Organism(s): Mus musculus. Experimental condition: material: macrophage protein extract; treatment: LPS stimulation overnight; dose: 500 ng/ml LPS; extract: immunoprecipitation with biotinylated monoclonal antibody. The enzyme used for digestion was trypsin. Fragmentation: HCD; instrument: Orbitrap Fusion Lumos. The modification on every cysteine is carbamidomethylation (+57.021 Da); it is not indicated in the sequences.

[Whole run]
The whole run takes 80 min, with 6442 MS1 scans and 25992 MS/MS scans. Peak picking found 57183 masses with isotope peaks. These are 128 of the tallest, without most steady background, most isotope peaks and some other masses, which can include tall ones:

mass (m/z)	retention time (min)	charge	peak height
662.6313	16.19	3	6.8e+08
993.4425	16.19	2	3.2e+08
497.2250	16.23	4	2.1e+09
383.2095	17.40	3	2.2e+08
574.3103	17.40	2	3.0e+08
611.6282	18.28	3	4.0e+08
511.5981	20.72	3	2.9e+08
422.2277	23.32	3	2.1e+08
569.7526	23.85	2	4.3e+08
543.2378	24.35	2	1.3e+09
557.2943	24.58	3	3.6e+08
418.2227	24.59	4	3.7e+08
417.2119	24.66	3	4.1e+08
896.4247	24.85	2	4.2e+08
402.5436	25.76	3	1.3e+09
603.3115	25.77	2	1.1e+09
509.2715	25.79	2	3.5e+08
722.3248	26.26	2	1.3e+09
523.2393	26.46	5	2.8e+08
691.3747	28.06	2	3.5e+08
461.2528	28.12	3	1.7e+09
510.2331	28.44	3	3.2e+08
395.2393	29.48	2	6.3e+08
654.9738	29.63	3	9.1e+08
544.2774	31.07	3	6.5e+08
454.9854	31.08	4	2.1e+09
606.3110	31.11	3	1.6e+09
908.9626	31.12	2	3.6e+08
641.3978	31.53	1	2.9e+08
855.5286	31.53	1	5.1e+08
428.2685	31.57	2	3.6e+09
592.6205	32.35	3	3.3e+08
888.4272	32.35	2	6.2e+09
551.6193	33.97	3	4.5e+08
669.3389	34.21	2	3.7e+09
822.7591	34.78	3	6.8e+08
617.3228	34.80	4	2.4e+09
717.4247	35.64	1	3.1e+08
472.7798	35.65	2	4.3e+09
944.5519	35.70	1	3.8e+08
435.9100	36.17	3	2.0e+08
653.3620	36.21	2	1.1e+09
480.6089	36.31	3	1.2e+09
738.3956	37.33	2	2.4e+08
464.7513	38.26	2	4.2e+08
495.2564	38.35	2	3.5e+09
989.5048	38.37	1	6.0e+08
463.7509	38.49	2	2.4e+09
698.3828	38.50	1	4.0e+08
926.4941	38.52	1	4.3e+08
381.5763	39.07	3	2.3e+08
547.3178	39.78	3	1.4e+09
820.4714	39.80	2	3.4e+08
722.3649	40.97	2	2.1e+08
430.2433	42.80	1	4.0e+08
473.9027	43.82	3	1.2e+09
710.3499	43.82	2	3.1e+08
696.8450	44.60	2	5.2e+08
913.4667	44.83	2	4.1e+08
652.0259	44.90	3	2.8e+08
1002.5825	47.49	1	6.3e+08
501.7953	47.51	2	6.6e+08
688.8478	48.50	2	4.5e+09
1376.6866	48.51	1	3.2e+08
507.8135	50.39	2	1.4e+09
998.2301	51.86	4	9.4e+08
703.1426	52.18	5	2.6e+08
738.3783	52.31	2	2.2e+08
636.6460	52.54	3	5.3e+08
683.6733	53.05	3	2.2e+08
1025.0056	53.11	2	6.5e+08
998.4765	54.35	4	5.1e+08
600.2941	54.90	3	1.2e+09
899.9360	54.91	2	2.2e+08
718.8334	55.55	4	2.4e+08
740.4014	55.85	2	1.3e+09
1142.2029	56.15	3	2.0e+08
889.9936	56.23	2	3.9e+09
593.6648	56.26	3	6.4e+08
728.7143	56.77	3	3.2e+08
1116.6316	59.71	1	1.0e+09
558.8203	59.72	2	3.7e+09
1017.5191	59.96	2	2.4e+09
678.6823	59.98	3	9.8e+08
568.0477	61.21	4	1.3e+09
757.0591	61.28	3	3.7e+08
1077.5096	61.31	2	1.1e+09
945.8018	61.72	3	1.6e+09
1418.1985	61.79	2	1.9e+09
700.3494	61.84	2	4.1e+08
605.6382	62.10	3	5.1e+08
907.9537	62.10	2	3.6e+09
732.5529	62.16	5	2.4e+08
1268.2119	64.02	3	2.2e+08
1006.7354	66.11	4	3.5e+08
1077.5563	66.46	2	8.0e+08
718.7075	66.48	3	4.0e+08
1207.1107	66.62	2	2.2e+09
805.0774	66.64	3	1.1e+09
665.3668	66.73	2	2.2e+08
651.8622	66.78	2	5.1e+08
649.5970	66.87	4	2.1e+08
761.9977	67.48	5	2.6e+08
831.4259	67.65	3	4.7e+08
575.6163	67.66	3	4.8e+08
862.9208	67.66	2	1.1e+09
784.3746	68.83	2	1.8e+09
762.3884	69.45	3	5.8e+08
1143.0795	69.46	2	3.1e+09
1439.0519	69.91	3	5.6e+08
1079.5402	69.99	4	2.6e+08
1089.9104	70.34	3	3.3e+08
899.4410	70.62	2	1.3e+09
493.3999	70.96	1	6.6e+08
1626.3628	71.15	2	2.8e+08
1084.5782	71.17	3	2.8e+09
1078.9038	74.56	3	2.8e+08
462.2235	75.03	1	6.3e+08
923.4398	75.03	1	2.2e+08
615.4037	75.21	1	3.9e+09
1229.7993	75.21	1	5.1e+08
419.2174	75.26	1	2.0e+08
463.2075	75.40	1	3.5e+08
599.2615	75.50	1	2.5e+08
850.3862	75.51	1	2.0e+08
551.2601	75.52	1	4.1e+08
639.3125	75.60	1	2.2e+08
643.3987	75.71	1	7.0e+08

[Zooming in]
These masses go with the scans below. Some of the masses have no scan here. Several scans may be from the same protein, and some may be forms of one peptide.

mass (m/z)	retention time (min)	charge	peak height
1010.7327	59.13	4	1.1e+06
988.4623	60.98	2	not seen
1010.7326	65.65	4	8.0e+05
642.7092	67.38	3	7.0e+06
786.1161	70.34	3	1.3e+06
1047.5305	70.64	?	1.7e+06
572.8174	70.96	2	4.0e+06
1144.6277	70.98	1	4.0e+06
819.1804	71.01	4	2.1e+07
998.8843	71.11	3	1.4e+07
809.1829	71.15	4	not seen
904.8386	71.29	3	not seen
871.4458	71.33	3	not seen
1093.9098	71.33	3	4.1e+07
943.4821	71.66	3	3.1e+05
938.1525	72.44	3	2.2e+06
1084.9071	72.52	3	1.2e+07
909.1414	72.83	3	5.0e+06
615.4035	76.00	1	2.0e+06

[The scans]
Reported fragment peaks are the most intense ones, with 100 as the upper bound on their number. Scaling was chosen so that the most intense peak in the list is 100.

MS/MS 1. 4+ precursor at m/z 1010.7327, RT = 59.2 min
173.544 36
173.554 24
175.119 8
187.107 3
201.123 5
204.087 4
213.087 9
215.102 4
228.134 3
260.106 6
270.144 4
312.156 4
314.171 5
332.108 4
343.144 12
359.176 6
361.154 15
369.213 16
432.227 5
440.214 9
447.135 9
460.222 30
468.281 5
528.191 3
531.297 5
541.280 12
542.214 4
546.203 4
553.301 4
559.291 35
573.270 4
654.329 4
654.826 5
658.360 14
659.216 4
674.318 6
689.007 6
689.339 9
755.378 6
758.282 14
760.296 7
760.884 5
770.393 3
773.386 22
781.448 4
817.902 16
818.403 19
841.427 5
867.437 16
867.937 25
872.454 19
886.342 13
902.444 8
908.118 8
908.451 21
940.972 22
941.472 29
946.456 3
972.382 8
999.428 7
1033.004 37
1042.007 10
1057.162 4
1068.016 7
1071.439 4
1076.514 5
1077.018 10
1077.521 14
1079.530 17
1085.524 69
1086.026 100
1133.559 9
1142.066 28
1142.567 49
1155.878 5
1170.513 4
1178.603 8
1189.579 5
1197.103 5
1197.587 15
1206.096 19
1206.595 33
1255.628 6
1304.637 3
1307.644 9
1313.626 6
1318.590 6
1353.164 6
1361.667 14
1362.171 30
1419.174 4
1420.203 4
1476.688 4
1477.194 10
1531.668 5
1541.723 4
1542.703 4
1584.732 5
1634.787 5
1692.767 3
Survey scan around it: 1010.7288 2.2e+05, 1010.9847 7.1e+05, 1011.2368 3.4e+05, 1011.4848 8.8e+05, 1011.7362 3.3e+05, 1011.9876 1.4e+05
Ions assigned: y1 175.119, y4 541.280, y6 770.393, y7 841.427, y9 1079.530, y10 1178.603, y11 1307.644, y11++ 654.329, y13++ 760.884, y14 1634.787, y14++ 817.902, y15++ 867.437, y16++ 940.972, y17++ 1042.007, y18++ 1085.524, y19++ 1142.066, y20++ 1206.096, y21++ 1255.628, y23++ 1361.667, y23+++ 908.118, y24++ 1419.174, y24+++ 946.456, y25++ 1476.688, y27++ 1584.732, b2 201.123, b3 361.154, b4 460.222, b5 559.291, b6 658.360, b7 773.386, b8 872.454, b12 1318.590, y17-H2O++ 1033.004, y18-H2O++ 1076.514, y18-NH3++ 1077.018, y19-NH3++ 1133.559, y20-NH3++ 1197.587, y22-NH3++ 1304.637, y23-NH3++ 1353.164, b3-H2O 343.144, b7-H2O 755.378, b9-H2O 941.472, a4 432.227, a5 531.297, internal VS 187.107, internal DP 213.087, internal VD 215.102, internal VQ 228.134, internal CV 260.106, internal PDV 312.156, internal VVD 314.171, internal SED 332.108, internal CVV 359.176, internal PDVQ 440.214, internal SEDD 447.135, internal PDVQI 553.301, y11++ 13C 654.826, y14++ 13C 818.403, y15++ 13C 867.937, y23+++ 13C 908.451, y18-NH3++ 13C 1077.521, y18++ 13C 1086.026, y19++ 13C 1142.567, y20++ 13C 1206.595, y23++ 13C 1362.171, y25++ 13C 1477.194
Potential peptides:
1. VTCVVVDVSEDDPDVQISW[Oxidation]FVNNVEVHTAQTQTHR: 90%
Source protein: Immunoglobulin heavy constant gamma 2B (Ighg2b, P01867) (or a close relative)

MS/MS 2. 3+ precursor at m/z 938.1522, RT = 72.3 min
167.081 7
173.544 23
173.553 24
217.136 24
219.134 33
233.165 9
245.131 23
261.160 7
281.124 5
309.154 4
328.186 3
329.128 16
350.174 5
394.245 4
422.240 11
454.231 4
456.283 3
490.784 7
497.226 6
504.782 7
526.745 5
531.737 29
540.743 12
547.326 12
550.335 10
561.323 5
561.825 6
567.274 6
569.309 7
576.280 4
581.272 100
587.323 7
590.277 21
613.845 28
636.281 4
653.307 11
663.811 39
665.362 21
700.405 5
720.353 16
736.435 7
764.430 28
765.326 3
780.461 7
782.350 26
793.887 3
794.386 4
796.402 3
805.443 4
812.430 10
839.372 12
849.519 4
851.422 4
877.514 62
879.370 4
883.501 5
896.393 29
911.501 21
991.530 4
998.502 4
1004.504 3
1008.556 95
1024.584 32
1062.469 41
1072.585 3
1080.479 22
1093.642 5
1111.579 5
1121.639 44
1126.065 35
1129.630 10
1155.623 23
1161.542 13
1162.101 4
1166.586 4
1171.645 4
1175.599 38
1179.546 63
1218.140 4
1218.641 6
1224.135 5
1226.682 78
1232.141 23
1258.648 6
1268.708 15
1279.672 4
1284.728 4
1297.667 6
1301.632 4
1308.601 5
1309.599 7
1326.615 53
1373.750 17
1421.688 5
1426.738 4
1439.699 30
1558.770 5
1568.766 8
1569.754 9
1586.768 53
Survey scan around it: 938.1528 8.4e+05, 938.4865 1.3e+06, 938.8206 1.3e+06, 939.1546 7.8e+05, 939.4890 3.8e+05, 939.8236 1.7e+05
Ions assigned: y2 219.134, y3 350.174, y7 805.443, y10 1129.630, y11 1226.682, y11++ 613.845, y12 1373.750, b3 329.128, b6 653.307, b7 782.350, b8 839.372, b9 896.393, b11 1080.479, b12 1179.546, b13 1326.615, b14 1439.699, b15 1586.768, b21++ 1126.065, b22++ 1175.599, b23++ 1232.141, b24++ 1297.667, b6-NH3 636.281, b7-NH3 765.326, b9-NH3 879.370, b11-H2O 1062.469, b12-H2O 1161.542, b13-H2O 1308.601, b13-NH3 1309.599, b14-H2O 1421.688, b15-H2O 1568.766, b15-NH3 1569.754, b22-H2O++ 1166.586, a15 1558.770, internal LM-CO 217.136, internal FI-CO 233.165, internal LM 245.131, internal FI 261.160, internal PPN 309.154, internal DVL 328.186, internal PPNI 422.240, internal PNLE 454.231, internal IKDV 456.283, internal PPNIK 550.335, internal PPNIKD 665.362
Potential peptides:
1. CPAPNLEGGPSVFIFPPNIKDVLMIS: 90%
2. PCAPNLEGGPSVFIFPPNIKDVLMIS: 10%
Two adjacent residues could be the other way round.
Source protein: Immunoglobulin heavy constant gamma 2B (Ighg2b, P01867)

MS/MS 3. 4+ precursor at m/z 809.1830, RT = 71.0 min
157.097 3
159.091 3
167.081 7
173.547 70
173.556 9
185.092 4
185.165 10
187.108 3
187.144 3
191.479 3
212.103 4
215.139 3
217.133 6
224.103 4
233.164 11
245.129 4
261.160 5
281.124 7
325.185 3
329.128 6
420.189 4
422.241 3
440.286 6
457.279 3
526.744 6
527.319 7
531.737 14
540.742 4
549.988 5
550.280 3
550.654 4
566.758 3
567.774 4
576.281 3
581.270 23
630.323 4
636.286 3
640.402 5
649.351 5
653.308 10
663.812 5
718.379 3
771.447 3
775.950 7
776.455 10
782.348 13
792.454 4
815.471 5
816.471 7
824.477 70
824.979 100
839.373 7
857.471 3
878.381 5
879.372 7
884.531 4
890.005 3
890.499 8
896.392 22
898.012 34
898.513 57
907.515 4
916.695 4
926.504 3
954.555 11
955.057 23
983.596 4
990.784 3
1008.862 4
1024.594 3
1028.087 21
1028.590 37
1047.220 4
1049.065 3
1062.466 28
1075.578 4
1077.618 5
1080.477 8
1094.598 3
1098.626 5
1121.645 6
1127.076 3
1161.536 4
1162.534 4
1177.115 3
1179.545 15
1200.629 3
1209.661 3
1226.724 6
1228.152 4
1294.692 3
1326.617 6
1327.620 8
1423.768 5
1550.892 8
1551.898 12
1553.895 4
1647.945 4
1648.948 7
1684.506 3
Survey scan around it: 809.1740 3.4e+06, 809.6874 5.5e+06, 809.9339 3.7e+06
Against scan 2, this peptide measures about 421.27 Da heavier. Recurring here: that scan's b3, b6, b7, b8, b9, b11, b12 and b13. Shifted by that mass: scan 2's y2 to 640.402 (y6 here), y3 to 771.447 (y7 here), y7 to 1226.724 (y11 here), y10 to 1550.892 (y14 here), y11 to 1647.945 (y15 here).
Ions assigned: y4 440.286, y5 527.319, y6 640.402, y7 771.447, y8 884.531, y9 983.596, y10 1098.626, y11 1226.724, y14 1550.892, y14++ 775.950, y15 1647.945, y15++ 824.477, y15+++ 549.988, y16++ 898.012, y17++ 954.555, y18++ 1028.087, y19++ 1077.618, b3 329.128, b6 653.308, b7 782.348, b8 839.373, b9 896.392, b11 1080.477, b12 1179.545, b13 1326.617, y15-H2O++ 815.471, b6-NH3 636.286, b9-H2O 878.381, b9-NH3 879.372, b11-H2O 1062.466, b12-H2O 1161.536, internal GGP 212.103, internal PNL 325.185, internal PPNI 422.241, y14++ 13C 776.455, y15++ 13C 824.979, y16++ 13C 898.513, y17++ 13C 955.057, y18++ 13C 1028.590, b12-H2O 13C 1162.534, b13 13C 1327.620, y14 13C 1551.898, y15 13C 1648.948
Potential peptides:
1. CPAPNLEGGPSVFIFPPNIKDVLMISLT[Dehydrated]PK: 65%
2. CPAPNLEGGPSVFIFPPNIKDVLMIS[Dehydrated]LTPK: 15%
The peaks do not settle the modification site.
Source protein: Immunoglobulin heavy constant gamma 2B (Ighg2b, P01867)

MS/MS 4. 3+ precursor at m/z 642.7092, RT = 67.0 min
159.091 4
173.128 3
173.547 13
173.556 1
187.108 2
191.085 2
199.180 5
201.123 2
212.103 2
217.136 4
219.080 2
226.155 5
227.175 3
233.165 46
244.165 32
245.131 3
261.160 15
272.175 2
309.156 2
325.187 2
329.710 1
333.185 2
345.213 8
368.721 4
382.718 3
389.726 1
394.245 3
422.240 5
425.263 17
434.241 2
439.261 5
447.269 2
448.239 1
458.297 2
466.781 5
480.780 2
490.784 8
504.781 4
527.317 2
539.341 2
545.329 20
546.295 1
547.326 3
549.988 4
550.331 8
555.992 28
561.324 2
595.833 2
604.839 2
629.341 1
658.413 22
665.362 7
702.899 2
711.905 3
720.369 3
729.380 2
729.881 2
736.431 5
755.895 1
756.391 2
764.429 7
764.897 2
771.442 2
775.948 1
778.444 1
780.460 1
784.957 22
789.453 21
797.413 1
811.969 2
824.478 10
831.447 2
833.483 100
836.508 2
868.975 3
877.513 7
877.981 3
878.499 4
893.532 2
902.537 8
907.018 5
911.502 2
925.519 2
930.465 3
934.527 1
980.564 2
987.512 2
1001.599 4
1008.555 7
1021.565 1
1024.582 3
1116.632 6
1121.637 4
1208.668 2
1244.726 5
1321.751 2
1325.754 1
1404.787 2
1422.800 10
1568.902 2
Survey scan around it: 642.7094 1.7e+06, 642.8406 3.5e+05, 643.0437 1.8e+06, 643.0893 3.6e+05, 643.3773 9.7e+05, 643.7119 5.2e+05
Ions assigned: y2 244.165, y3 345.213, y4 458.297, y5 545.329, y6 658.413, y6++ 329.710, y7 789.453, y8 902.537, y9 1001.599, y10 1116.632, y11 1244.726, y13++ 736.431, y14 1568.902, y14++ 784.957, y15++ 833.483, y15+++ 555.992, y16++ 907.018, b2 261.160, b8 925.519, b9 1024.582, y2-H2O 226.155, y5-H2O 527.317, y7-H2O 771.442, y14-H2O++ 775.948, y15-H2O++ 824.478, b6-NH3 665.362, a2 233.165, internal IS-CO 173.128, internal IS 201.123, internal PN 212.103, internal FP 245.131, internal PPN 309.156, internal PNI 325.187, internal PPNI 422.240, internal PPNIK 550.331
Potential peptides:
1. IFPPNIKDVLMISLTPK: 99%
Source protein: Immunoglobulin heavy constant gamma 2B (Ighg2b, P01867)

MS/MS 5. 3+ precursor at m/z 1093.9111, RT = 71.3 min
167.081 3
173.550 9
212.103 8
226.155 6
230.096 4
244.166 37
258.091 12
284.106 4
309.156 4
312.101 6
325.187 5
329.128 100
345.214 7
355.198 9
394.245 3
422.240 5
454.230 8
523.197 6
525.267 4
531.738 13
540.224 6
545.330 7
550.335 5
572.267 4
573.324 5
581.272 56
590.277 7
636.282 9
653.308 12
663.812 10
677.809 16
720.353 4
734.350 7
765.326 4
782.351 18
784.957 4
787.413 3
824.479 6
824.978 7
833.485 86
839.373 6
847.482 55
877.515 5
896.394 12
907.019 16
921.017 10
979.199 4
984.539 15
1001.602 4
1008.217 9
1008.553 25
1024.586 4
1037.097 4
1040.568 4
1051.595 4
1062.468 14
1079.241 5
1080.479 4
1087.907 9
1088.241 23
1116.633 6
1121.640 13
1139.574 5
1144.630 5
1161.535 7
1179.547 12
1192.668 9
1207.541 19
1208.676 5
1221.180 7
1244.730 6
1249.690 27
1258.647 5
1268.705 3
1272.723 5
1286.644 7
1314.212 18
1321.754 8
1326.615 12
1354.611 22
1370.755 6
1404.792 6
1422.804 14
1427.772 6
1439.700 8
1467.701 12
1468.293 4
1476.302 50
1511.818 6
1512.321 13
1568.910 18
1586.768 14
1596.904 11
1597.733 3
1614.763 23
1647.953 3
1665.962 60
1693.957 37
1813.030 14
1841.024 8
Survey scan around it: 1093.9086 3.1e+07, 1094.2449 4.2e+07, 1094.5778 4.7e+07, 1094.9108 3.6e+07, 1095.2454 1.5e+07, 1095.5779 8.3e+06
Ions assigned: no ion series assigned
Potential peptides: unidentified

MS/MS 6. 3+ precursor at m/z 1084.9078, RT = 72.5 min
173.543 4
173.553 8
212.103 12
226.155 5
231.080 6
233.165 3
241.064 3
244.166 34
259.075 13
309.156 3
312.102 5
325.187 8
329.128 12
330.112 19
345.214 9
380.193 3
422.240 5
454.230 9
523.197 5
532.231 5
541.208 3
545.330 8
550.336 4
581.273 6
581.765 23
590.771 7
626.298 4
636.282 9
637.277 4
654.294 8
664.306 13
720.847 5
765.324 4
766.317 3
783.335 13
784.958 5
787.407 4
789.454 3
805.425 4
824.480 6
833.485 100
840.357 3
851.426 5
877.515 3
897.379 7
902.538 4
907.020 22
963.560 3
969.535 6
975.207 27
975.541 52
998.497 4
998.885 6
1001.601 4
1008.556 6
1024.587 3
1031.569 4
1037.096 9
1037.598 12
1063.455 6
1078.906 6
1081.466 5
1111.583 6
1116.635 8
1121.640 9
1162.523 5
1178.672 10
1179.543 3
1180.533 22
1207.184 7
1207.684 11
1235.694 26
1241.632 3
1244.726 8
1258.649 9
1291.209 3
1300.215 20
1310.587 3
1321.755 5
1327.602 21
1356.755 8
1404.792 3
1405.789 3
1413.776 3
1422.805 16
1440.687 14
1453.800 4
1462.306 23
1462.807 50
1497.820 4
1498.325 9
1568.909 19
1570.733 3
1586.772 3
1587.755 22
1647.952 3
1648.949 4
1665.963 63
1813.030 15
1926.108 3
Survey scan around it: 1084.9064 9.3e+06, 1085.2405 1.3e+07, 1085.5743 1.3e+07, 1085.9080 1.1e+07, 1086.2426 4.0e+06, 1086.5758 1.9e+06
Ions assigned: no ion series assigned
Potential peptides: no confident match

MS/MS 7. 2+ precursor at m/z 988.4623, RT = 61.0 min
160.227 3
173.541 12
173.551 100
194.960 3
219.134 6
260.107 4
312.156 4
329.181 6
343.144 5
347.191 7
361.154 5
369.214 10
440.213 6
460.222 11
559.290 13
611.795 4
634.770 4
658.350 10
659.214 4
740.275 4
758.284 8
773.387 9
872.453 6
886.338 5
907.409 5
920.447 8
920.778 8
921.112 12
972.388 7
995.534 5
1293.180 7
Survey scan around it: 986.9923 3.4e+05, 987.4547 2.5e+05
Against scan 1, this peptide measures about 2063.99 Da lighter. Recurring here: that scan's b3, b4, b5, b7 and b8.
Ions assigned: y2 219.134, y3 347.191, b3 361.154, b4 460.222, b5 559.290, b7 773.387, b8 872.453, y3-H2O 329.181, b3-H2O 343.144, internal PDV 312.156, internal PDVQ 440.213
Potential peptides:
1. VTCVVVDVSEDDPDVQIS: 90%
Source protein: Immunoglobulin heavy constant gamma 2B (Ighg2b, P01867) (or a close relative)

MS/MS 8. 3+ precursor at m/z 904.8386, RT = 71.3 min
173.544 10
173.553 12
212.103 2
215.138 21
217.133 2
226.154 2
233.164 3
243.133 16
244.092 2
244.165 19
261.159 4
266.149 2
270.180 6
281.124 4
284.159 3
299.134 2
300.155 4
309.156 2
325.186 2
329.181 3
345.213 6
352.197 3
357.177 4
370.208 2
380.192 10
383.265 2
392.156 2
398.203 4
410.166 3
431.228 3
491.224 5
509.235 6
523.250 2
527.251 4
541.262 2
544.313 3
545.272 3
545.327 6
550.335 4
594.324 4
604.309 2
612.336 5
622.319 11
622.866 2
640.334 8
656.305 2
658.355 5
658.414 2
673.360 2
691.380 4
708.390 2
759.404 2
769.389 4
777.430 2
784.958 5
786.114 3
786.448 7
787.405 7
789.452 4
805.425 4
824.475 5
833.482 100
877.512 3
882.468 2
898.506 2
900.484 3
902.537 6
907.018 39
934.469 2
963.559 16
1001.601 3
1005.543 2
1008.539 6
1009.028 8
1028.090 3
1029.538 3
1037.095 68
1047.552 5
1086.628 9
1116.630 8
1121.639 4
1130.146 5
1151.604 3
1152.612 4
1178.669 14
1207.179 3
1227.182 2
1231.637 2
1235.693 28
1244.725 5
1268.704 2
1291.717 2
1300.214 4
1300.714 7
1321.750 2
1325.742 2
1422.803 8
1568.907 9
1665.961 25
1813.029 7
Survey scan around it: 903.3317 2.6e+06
Compared with scan 4, this peptide measures about 786.39 Da heavier. The peaks in common include that scan's y8, y9, y10, y11, y14, y14++, y15++ and y16++. Shifted by that mass: that scan's b2 to 1047.552 (b10 here).
Ions assigned: y2 244.165, y3 345.213, y5 545.327, y6 658.414, y7 789.452, y8 902.537, y9 1001.601, y10 1116.630, y11 1244.725, y11++ 622.866, y14 1568.907, y14++ 784.958, y15 1665.961, y15++ 833.482, y16 1813.029, y16++ 907.018, y17++ 963.559, y18++ 1037.095, y19++ 1086.628, y20++ 1130.146, y21++ 1178.669, y22++ 1207.179, y23++ 1235.693, y24++ 1300.214, b2 243.133, b3 300.155, b4 357.177, b6 541.262, b7 640.334, b8 787.405, b9 900.484, b10 1047.552, y2-H2O 226.154, y15-H2O++ 824.475, y16-NH3++ 898.506, y18-H2O++ 1028.090, y20-NH3++ 1121.639, y23-NH3++ 1227.182, b6-H2O 523.250, b7-H2O 622.319, b8-H2O 769.389, b9-H2O 882.468, b10-H2O 1029.538, a2 215.138, a4 329.181, a7 612.336, a8 759.404, internal PN 212.103, internal FI-CO 233.164, internal EGG 244.092, internal FI 261.159, internal PSV-H2O 266.149, internal PSV 284.159, internal GGPS 299.134, internal PPN 309.156, internal PNI 325.186, internal PSVF 431.228, internal PSVFI 544.313, internal PPNIK 550.335, internal PSVFIF 691.380, y24++ 13C 1300.714
Potential peptides:
1. LEGGPSVFIFPPNIKDVLMISLTPK: 99%
Source protein: Immunoglobulin heavy constant gamma 2B (Ighg2b, P01867)

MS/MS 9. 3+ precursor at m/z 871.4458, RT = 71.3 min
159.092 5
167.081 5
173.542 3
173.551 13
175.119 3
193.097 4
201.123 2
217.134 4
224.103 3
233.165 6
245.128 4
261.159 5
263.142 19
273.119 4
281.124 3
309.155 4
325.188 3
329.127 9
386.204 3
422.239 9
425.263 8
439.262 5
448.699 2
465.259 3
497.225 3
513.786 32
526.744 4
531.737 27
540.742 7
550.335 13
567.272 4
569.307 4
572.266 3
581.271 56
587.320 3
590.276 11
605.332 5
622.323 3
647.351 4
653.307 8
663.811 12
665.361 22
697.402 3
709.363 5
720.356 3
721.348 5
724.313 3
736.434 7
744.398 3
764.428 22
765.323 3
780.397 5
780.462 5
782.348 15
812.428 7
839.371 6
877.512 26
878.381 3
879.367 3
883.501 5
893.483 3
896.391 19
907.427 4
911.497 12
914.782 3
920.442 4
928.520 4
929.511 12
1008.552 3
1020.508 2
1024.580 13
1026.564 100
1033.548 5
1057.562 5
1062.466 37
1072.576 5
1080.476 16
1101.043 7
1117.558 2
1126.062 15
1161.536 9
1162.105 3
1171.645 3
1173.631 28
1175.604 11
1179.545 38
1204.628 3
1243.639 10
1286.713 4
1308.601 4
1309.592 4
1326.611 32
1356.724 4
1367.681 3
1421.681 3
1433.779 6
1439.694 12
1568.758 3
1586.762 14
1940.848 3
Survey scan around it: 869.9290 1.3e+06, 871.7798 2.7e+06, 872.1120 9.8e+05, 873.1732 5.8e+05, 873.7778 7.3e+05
Against scan 2, this peptide measures about 200.12 Da lighter. The peaks in common include scan 2's b9, b11, b12, b13, b14, b15, b21++ and b22++. Shifted by that mass, divided by the ion's charge: that scan's y7 to 605.332 (y5 here), y10 to 929.511 (y8 here), y11 to 1026.564 (y9 here), y11++ to 513.786 (y9++ here), y12 to 1173.631 (y10 here).
Ions assigned: y2 263.142, y5 605.332, y8 929.511, y8++ 465.259, y9 1026.564, y9++ 513.786, y10 1173.631, y10++ 587.320, y11 1286.713, y12 1433.779, b3 329.127, b6 653.307, b7 782.348, b8 839.371, b9 896.391, b11 1080.476, b12 1179.545, b13 1326.611, b14 1439.694, b15 1586.762, b21++ 1126.062, b22++ 1175.604, y8-H2O 911.497, y9-H2O 1008.552, b7-NH3 765.323, b9-H2O 878.381, b9-NH3 879.367, b11-H2O 1062.466, b12-H2O 1161.536, b13-H2O 1308.601, b13-NH3 1309.592, b14-H2O 1421.681, b15-H2O 1568.758, b21-NH3++ 1117.558, internal FP-CO 217.134, internal FI-CO 233.165, internal FP 245.128, internal FI 261.159, internal PPN 309.155, internal PNL 325.188, internal PPNI 422.239, internal PPNIK 550.335, internal PAPNLE 622.323, internal PPNIKD 665.361
Potential peptides:
1. CPAPNLEGGPSVFIFPPNIKDVLM: 55%
2. PCAPNLEGGPSVFIFPPNIKDVLM: 40%
Two adjacent residues could be the other way round.
Source protein: Immunoglobulin heavy constant gamma 2B (Ighg2b, P01867), if the peptide is right

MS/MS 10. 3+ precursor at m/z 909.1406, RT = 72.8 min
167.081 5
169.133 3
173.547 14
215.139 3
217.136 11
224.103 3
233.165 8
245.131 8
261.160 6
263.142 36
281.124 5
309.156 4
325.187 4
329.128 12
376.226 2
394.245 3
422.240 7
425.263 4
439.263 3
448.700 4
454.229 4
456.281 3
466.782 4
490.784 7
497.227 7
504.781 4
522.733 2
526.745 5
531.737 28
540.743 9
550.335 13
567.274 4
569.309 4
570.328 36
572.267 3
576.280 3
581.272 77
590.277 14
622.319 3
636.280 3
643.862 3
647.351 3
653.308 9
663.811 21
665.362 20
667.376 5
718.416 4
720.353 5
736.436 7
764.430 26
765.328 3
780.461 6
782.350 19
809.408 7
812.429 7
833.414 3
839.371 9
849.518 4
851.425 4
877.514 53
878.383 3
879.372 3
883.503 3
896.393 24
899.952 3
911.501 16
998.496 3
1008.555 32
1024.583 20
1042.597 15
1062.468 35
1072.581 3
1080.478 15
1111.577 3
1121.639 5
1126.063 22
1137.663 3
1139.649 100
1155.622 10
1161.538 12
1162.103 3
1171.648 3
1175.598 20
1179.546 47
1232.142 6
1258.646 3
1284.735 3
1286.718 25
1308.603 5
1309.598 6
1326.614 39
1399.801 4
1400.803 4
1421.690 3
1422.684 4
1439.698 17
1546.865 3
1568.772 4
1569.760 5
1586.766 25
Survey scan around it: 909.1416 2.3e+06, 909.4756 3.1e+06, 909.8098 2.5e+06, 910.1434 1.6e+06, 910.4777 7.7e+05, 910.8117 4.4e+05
Relative to scan 2, this peptide measures about 87.03 Da lighter. The peaks in common include scan 2's b11, b12, b13, b14, b15, b21++, b22++ and b23++. Shifted by that mass, divided by the ion's charge: scan 2's y3 to 263.142 (y2 here), y7 to 718.416 (y6 here), y10 to 1042.597 (y9 here), y11 to 1139.649 (y10 here), y11++ to 570.328 (y10++ here).
Ions assigned: y2 263.142, y3 376.226, y6 718.416, y9 1042.597, y10 1139.649, y10++ 570.328, y11 1286.718, y11++ 643.862, y12 1399.801, y13 1546.865, b3 329.128, b6 653.308, b7 782.350, b8 839.371, b9 896.393, b11 1080.478, b12 1179.546, b13 1326.614, b14 1439.698, b15 1586.766, b21++ 1126.063, b22++ 1175.598, b23++ 1232.142, y2-H2O 245.131, y9-H2O 1024.583, y10-H2O 1121.639, b6-NH3 636.280, b7-NH3 765.328, b9-H2O 878.383, b9-NH3 879.372, b11-H2O 1062.468, b12-H2O 1161.538, b13-H2O 1308.603, b13-NH3 1309.598, b14-H2O 1421.690, b14-NH3 1422.684, internal FI-CO 233.165, internal FI 261.160, internal PPN 309.156, internal PNL 325.187, internal PPNI 422.240, internal PNLE 454.229, internal IKDV 456.281, internal PPNIK 550.335, internal PAPNLE 622.319, internal PPNIKD 665.362, internal PNIKDV 667.376, y12 13C 1400.803
Potential peptides:
1. CPAPNLEGGPSVFIFPPNIKDVLMI: 75%
2. PCAPNLEGGPSVFIFPPNIKDVLMI: 25%
Two adjacent residues could be the other way round.
Source protein: Immunoglobulin heavy constant gamma 2B (Ighg2b, P01867), if the peptide is right

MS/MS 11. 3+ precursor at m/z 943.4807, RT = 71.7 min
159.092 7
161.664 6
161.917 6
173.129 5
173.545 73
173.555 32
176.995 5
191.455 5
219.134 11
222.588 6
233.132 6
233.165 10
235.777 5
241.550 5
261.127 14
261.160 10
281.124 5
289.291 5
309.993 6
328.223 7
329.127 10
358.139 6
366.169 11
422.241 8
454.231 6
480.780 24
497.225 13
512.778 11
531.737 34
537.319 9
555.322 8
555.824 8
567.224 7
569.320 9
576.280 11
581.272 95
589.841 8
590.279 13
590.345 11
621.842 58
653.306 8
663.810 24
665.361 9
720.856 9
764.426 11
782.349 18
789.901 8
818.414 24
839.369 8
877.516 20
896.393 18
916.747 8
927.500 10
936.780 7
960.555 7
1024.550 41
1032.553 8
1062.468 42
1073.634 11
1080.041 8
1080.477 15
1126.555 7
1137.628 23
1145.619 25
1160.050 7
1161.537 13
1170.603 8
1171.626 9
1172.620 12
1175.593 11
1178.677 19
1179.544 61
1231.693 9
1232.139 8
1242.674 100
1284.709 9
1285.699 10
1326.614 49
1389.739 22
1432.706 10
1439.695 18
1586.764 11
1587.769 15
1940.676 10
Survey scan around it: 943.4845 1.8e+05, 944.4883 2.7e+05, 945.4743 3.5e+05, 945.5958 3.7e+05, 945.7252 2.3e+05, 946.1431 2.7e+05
Compared with scan 2, this peptide measures about 15.99 Da heavier. Shared peaks include scan 2's b11, b12, b13, b14, b15, b22++, b23++ and y2. Shifted by that mass, divided by the ion's charge: that scan's y3 to 366.169, y10 to 1145.619, y11 to 1242.674, y11++ to 621.842, y12 to 1389.739.
Ions assigned: y2 219.134, y3 366.169, y10 1145.619, y11 1242.674, y11++ 621.842, y12 1389.739, b3 329.127, b6 653.306, b7 782.349, b8 839.369, b9 896.393, b11 1080.477, b12 1179.544, b13 1326.614, b14 1439.695, b15 1586.764, b22++ 1175.593, b23++ 1232.139, y11-CH4SO 1178.677, y11-CH4SO++ 589.841, b11-H2O 1062.468, b12-H2O 1161.537, internal PPNI 422.241, internal PNLE 454.231, internal PPNIKD 665.361, y11-CH4SO++ 13C 590.345, b15 13C 1587.769
Potential peptides:
1. CPAPNLEGGPSVFIFPPNIKDVLM[Oxidation]IS: 95%
Source protein: Immunoglobulin heavy constant gamma 2B (Ighg2b, P01867)

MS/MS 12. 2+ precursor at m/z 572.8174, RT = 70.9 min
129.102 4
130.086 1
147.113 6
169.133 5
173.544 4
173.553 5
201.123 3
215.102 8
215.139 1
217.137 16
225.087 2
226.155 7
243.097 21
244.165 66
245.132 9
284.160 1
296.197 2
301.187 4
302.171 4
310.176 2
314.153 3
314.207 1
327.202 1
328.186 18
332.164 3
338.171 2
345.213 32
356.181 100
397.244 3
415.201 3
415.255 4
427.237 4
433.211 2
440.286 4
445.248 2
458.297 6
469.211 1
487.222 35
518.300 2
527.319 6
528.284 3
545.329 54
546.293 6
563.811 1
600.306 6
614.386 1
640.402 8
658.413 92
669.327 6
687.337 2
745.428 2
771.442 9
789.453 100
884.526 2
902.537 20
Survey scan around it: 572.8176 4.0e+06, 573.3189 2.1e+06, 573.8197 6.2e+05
Against scan 4, the neutral mass is about 781.49 Da lighter. Shared peaks include scan 4's y2, y3, y4, y5, y6, y7 and y8. Shifted by that mass: scan 4's b9 to 243.097 (b2 here).
Ions assigned: y1 147.113, y2 244.165, y3 345.213, y4 458.297, y5 545.329, y6 658.413, y7 789.453, y8 902.537, b2 243.097, b3 356.181, b4 487.222, b5 600.306, b6 687.337, y1-H2O 129.102, y1-NH3 130.086, y2-H2O 226.155, y3-H2O 327.202, y4-H2O 440.286, y5-H2O 527.319, y6-H2O 640.402, y7-H2O 771.442, y8-H2O 884.526, b2-H2O 225.087, b3-H2O 338.171, b4-H2O 469.211, b6-H2O 669.327, a2 215.102, a3 328.186, precursor-H2O++ 563.811, internal IS 201.123, internal LT 215.139, internal LM-CO 217.137, internal LM 245.132, internal SLT-H2O 284.160, internal ISL-H2O 296.197, internal SLT 302.171, internal MIS-H2O 314.153, internal ISL 314.207, internal MIS 332.164, internal ISLT 415.255, internal LMIS 445.248
Potential peptides:
1. [Formyl]-DVLMISLTPK: 85%
Source protein: Immunoglobulin heavy constant gamma 2B (Ighg2b, P01867)

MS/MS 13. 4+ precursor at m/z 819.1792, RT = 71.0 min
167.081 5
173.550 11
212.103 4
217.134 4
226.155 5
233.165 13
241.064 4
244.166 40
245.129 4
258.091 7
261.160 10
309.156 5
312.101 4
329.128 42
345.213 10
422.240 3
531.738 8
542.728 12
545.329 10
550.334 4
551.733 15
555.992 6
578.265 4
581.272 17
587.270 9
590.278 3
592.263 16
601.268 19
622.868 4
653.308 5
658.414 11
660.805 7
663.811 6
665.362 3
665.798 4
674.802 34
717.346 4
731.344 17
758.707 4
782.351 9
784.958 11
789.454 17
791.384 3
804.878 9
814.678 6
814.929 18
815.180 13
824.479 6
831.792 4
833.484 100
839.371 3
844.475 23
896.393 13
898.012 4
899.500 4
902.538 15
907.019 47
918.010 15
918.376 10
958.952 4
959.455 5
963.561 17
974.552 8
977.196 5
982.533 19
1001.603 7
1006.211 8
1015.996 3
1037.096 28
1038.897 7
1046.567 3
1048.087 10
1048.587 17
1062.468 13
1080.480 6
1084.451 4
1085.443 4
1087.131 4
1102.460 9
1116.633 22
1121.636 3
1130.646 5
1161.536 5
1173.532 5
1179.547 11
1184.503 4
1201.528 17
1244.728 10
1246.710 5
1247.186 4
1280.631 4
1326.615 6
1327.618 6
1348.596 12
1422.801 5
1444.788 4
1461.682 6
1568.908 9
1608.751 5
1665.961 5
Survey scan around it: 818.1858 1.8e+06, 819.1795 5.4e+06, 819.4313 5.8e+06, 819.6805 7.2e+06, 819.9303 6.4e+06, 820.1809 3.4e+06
Ions assigned: no ion series assigned
Potential peptides: unknown

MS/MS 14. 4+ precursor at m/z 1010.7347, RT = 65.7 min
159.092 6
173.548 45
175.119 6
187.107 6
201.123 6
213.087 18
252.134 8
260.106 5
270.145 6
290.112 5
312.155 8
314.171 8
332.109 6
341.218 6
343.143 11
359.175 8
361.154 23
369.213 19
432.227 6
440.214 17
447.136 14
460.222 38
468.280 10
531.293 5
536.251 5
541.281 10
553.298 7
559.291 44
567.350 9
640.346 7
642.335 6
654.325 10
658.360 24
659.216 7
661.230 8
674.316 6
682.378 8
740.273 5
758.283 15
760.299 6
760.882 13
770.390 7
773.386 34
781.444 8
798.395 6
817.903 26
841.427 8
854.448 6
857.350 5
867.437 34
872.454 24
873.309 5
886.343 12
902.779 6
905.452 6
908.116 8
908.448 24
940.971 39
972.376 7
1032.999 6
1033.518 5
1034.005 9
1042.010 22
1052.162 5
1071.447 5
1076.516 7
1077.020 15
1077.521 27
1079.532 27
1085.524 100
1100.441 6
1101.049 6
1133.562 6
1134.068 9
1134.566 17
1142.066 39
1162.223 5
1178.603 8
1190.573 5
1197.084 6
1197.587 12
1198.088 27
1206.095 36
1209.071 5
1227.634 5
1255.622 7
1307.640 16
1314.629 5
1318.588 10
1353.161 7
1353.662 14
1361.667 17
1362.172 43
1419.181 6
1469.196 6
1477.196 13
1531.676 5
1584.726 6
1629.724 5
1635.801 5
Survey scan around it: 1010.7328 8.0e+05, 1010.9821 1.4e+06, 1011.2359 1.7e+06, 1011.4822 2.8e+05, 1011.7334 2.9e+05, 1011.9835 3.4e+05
The same precursor as scan 1, but 6 min later. Shared peaks include scan 1's y18++, y19++, y20++, y21++, y23++, y23+++, y24++ and y27++.
Ions assigned: y1 175.119, y4 541.281, y5 642.335, y6 770.390, y7 841.427, y9 1079.532, y10 1178.603, y11 1307.640, y11++ 654.325, y13++ 760.882, y14++ 817.903, y15++ 867.437, y16++ 940.971, y17++ 1042.010, y18++ 1085.524, y19++ 1142.066, y20++ 1206.095, y21++ 1255.622, y23++ 1361.667, y23+++ 908.116, y24++ 1419.181, y27++ 1584.726, b2 201.123, b3 361.154, b4 460.222, b5 559.291, b6 658.360, b7 773.386, b8 872.454, b12 1318.588, b15 1629.724, y17-H2O++ 1032.999, y18-H2O++ 1076.516, y18-NH3++ 1077.020, y19-NH3++ 1133.562, y20-H2O++ 1197.084, y20-NH3++ 1197.587, y23-NH3++ 1353.161, b3-H2O 343.143, b6-H2O 640.346, b8-H2O 854.448, a4 432.227, a5 531.293, internal VS 187.107, internal DP 213.087, internal CV 260.106, internal SW[Oxidation] 290.112, internal PDV 312.155, internal VVD 314.171, internal SED 332.109, internal VQI 341.218, internal CVV 359.175, internal PDVQ 440.214, internal SEDD 447.136, internal SW[Oxidation]FV 536.251, internal PDVQI 553.298, imm(W) 159.092, y23+++ 13C 908.448, y18-NH3++ 13C 1077.521, y19-NH3++ 13C 1134.068, y19-NH3++ 13C2 1134.566, y20-NH3++ 13C 1198.088, y23-NH3++ 13C 1353.662, y23++ 13C 1362.172
Potential peptides:
1. VTCVVVDVSEDDPDVQISW[Oxidation]FVNNVEVHTAQTQTHR: 75%
Source protein: Immunoglobulin heavy constant gamma 2B (Ighg2b, P01867) (or a close relative), if the peptide is right

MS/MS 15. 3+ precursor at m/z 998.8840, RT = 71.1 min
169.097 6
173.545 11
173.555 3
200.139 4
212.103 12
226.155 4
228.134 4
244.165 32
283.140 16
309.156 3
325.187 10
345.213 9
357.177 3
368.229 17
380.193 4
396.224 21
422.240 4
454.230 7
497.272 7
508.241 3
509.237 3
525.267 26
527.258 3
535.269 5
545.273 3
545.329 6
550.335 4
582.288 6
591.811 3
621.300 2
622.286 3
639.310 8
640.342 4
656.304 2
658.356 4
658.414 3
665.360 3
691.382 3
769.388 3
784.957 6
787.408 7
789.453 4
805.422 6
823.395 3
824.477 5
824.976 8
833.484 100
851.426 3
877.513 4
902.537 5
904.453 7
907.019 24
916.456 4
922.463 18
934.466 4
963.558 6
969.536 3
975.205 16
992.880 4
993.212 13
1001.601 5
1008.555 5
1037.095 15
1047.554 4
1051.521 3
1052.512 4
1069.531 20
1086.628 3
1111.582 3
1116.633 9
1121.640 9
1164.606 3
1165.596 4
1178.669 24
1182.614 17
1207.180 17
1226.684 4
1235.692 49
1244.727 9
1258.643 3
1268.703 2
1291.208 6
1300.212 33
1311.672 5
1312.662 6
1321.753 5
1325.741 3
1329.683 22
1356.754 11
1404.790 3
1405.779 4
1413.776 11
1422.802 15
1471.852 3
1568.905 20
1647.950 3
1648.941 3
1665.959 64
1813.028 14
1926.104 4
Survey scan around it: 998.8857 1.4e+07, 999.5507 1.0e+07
Relative to scan 8, the neutral mass is about 282.14 Da heavier. Recurring here: scan 8's y16++, y17++, y18++, y19++, y21++, y22++, y23++ and y24++. Moved by the same mass: that scan's b2 to 525.267 (b5 here), b3 to 582.288 (b6 here), b4 to 639.310 (b7 here), b6 to 823.395 (b9 here), b7 to 922.463 (b10 here).
Ions assigned: y2 244.165, y3 345.213, y5 545.329, y6 658.414, y7 789.453, y8 902.537, y9 1001.601, y10 1116.633, y11 1244.727, y13 1471.852, y14 1568.905, y14++ 784.957, y15 1665.959, y15++ 833.484, y16 1813.028, y16++ 907.019, y17 1926.104, y17++ 963.558, y18++ 1037.095, y19++ 1086.628, y21++ 1178.669, y22++ 1207.180, y23++ 1235.692, y24++ 1300.212, y25++ 1356.754, y26++ 1413.776, y27+++ 975.205, b2 169.097, b3 283.140, b4 396.224, b5 525.267, b6 582.288, b7 639.310, b9 823.395, b10 922.463, b11 1069.531, b12 1182.614, b13 1329.683, y2-H2O 226.155, y15-H2O 1647.950, y15-NH3 1648.941, y15-H2O++ 824.477, y15-NH3++ 824.976, y20-NH3++ 1121.640, y23-H2O++ 1226.684, y24-H2O++ 1291.208, b5-NH3 508.241, b7-H2O 621.300, b7-NH3 622.286, b10-H2O 904.453, b11-H2O 1051.521, b11-NH3 1052.512, b12-H2O 1164.606, b12-NH3 1165.596, b13-H2O 1311.672, b13-NH3 1312.662, a4 368.229, a5 497.272, precursor-H2O+++ 992.880, precursor-NH3+++ 993.212, internal NL-CO 200.139, internal PN 212.103, internal NL 228.134, internal PPN 309.156, internal PNL 325.187, internal NLE 357.177, internal PPNI 422.240, internal PNLE 454.230, internal PPNIK 550.335, internal PPNIKD 665.360, internal PSVFIF 691.382
Potential peptides:
1. APNLEGGPSVFIFPPNIKDVLMISLTPK: 65%
2. PANLEGGPSVFIFPPNIKDVLMISLTPK: 30%
Two adjacent residues could be the other way round.
Source protein: Immunoglobulin heavy constant gamma 2B (Ighg2b, P01867), if the peptide is right

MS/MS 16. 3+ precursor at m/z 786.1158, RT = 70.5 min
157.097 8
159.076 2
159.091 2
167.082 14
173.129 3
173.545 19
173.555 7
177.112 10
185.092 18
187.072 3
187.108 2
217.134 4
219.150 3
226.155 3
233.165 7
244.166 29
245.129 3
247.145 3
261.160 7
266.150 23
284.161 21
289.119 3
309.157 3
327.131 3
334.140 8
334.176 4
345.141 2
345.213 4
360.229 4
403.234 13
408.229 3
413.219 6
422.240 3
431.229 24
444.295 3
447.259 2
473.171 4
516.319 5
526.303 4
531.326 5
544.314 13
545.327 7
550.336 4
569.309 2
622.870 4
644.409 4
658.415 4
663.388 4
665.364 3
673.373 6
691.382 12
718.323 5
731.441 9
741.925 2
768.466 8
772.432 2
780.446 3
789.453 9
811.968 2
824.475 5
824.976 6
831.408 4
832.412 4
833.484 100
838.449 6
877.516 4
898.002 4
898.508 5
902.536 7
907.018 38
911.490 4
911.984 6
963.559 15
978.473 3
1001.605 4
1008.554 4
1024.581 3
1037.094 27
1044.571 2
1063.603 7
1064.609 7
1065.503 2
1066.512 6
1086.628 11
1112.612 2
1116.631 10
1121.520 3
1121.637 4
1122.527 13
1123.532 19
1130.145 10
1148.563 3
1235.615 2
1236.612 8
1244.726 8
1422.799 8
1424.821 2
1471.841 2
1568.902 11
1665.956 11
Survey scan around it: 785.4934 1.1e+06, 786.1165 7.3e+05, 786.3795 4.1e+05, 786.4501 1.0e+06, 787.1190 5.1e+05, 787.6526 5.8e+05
Compared with scan 8, the neutral mass is about 356.17 Da lighter. The peaks in common include that scan's y14, y15, y15++, y16++, y17++, y18++, y19++ and y20++. Moved by the same mass: that scan's b6 to 185.092 (b2 here), b7 to 284.161 (b3 here), b8 to 431.229 (b4 here), b9 to 544.314 (b5 here), b10 to 691.382 (b6 here).
Ions assigned: y2 244.166, y3 345.213, y5 545.327, y6 658.415, y7 789.453, y8 902.536, y9 1001.605, y10 1116.631, y11 1244.726, y11++ 622.870, y14 1568.902, y15 1665.956, y15++ 833.484, y16++ 907.018, y17++ 963.559, y18++ 1037.094, y19++ 1086.628, y20++ 1130.145, b2 185.092, b3 284.161, b4 431.229, b5 544.314, b6 691.382, b10 1112.612, y2-H2O 226.155, y7-NH3 772.432, y15-H2O++ 824.475, y15-NH3++ 824.976, y16-NH3++ 898.508, y20-NH3++ 1121.637, b2-H2O 167.082, b3-H2O 266.150, b4-H2O 413.219, b5-H2O 526.303, b6-H2O 673.373, b16-NH3++ 898.002, a2 157.097, a4 403.234, a5 516.319, a6 663.388, precursor-NH3+++ 780.446, internal SV 187.108, internal FP-CO 217.134, internal VF-CO 219.150, internal FI-CO 233.165, internal FP 245.129, internal VF 247.145, internal FI 261.160, internal PPN 309.157, internal SVF 334.176, internal VFI 360.229, internal FIF 408.229, internal PPNI 422.240, internal SVFI 447.259, internal PPNIK 550.336, internal PPNIKD 665.364
Potential peptides:
1. PSVFIFPPNIKDVLMISLTPK: 99%
Source protein: Immunoglobulin heavy constant gamma 2B (Ighg2b, P01867)

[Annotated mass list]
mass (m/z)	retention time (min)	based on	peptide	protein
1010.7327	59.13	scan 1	VTCVVVDVSEDDPDVQISW[Oxidation]FVNNVEVHTAQTQTHR	Ighg2b (or a close relative)
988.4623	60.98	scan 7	VTCVVVDVSEDDPDVQIS	Ighg2b (or a close relative)
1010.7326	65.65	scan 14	VTCVVVDVSEDDPDVQISW[Oxidation]FVNNVEVHTAQTQTHR (uncertain)	Ighg2b (or a close relative), if the peptide is right
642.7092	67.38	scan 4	IFPPNIKDVLMISLTPK	Ighg2b
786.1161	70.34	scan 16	PSVFIFPPNIKDVLMISLTPK	Ighg2b
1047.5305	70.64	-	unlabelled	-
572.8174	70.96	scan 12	[Formyl]-DVLMISLTPK	Ighg2b
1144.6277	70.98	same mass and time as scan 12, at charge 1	[Formyl]-DVLMISLTPK	Ighg2b
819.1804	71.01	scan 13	unlabelled	-
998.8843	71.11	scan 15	APNLEGGPSVFIFPPNIKDVLMISLTPK (uncertain)	Ighg2b, if the peptide is right
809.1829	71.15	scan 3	CPAPNLEGGPSVFIFPPNIKDVLMISLT[Dehydrated]PK (site uncertain)	Ighg2b
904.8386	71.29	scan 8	LEGGPSVFIFPPNIKDVLMISLTPK	Ighg2b
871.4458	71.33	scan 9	CPAPNLEGGPSVFIFPPNIKDVLM (uncertain)	Ighg2b, if the peptide is right
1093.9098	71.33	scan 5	unlabelled	-
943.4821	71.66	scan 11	CPAPNLEGGPSVFIFPPNIKDVLM[Oxidation]IS	Ighg2b
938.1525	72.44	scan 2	CPAPNLEGGPSVFIFPPNIKDVLMIS	Ighg2b
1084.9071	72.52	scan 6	unlabelled	-
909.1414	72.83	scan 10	CPAPNLEGGPSVFIFPPNIKDVLMI (uncertain)	Ighg2b, if the peptide is right
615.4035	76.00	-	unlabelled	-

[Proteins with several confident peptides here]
- Scans 1, 2, 3, 4, 7, 8, 11, 12 and 16: 8 peptides of Immunoglobulin heavy constant gamma 2B (Ighg2b, P01867). These scans cover residues 117-181 of its 404 residues. 2 of the peptides could also come from a close relative. Scans 9, 10, 14 and 15 may belong here too.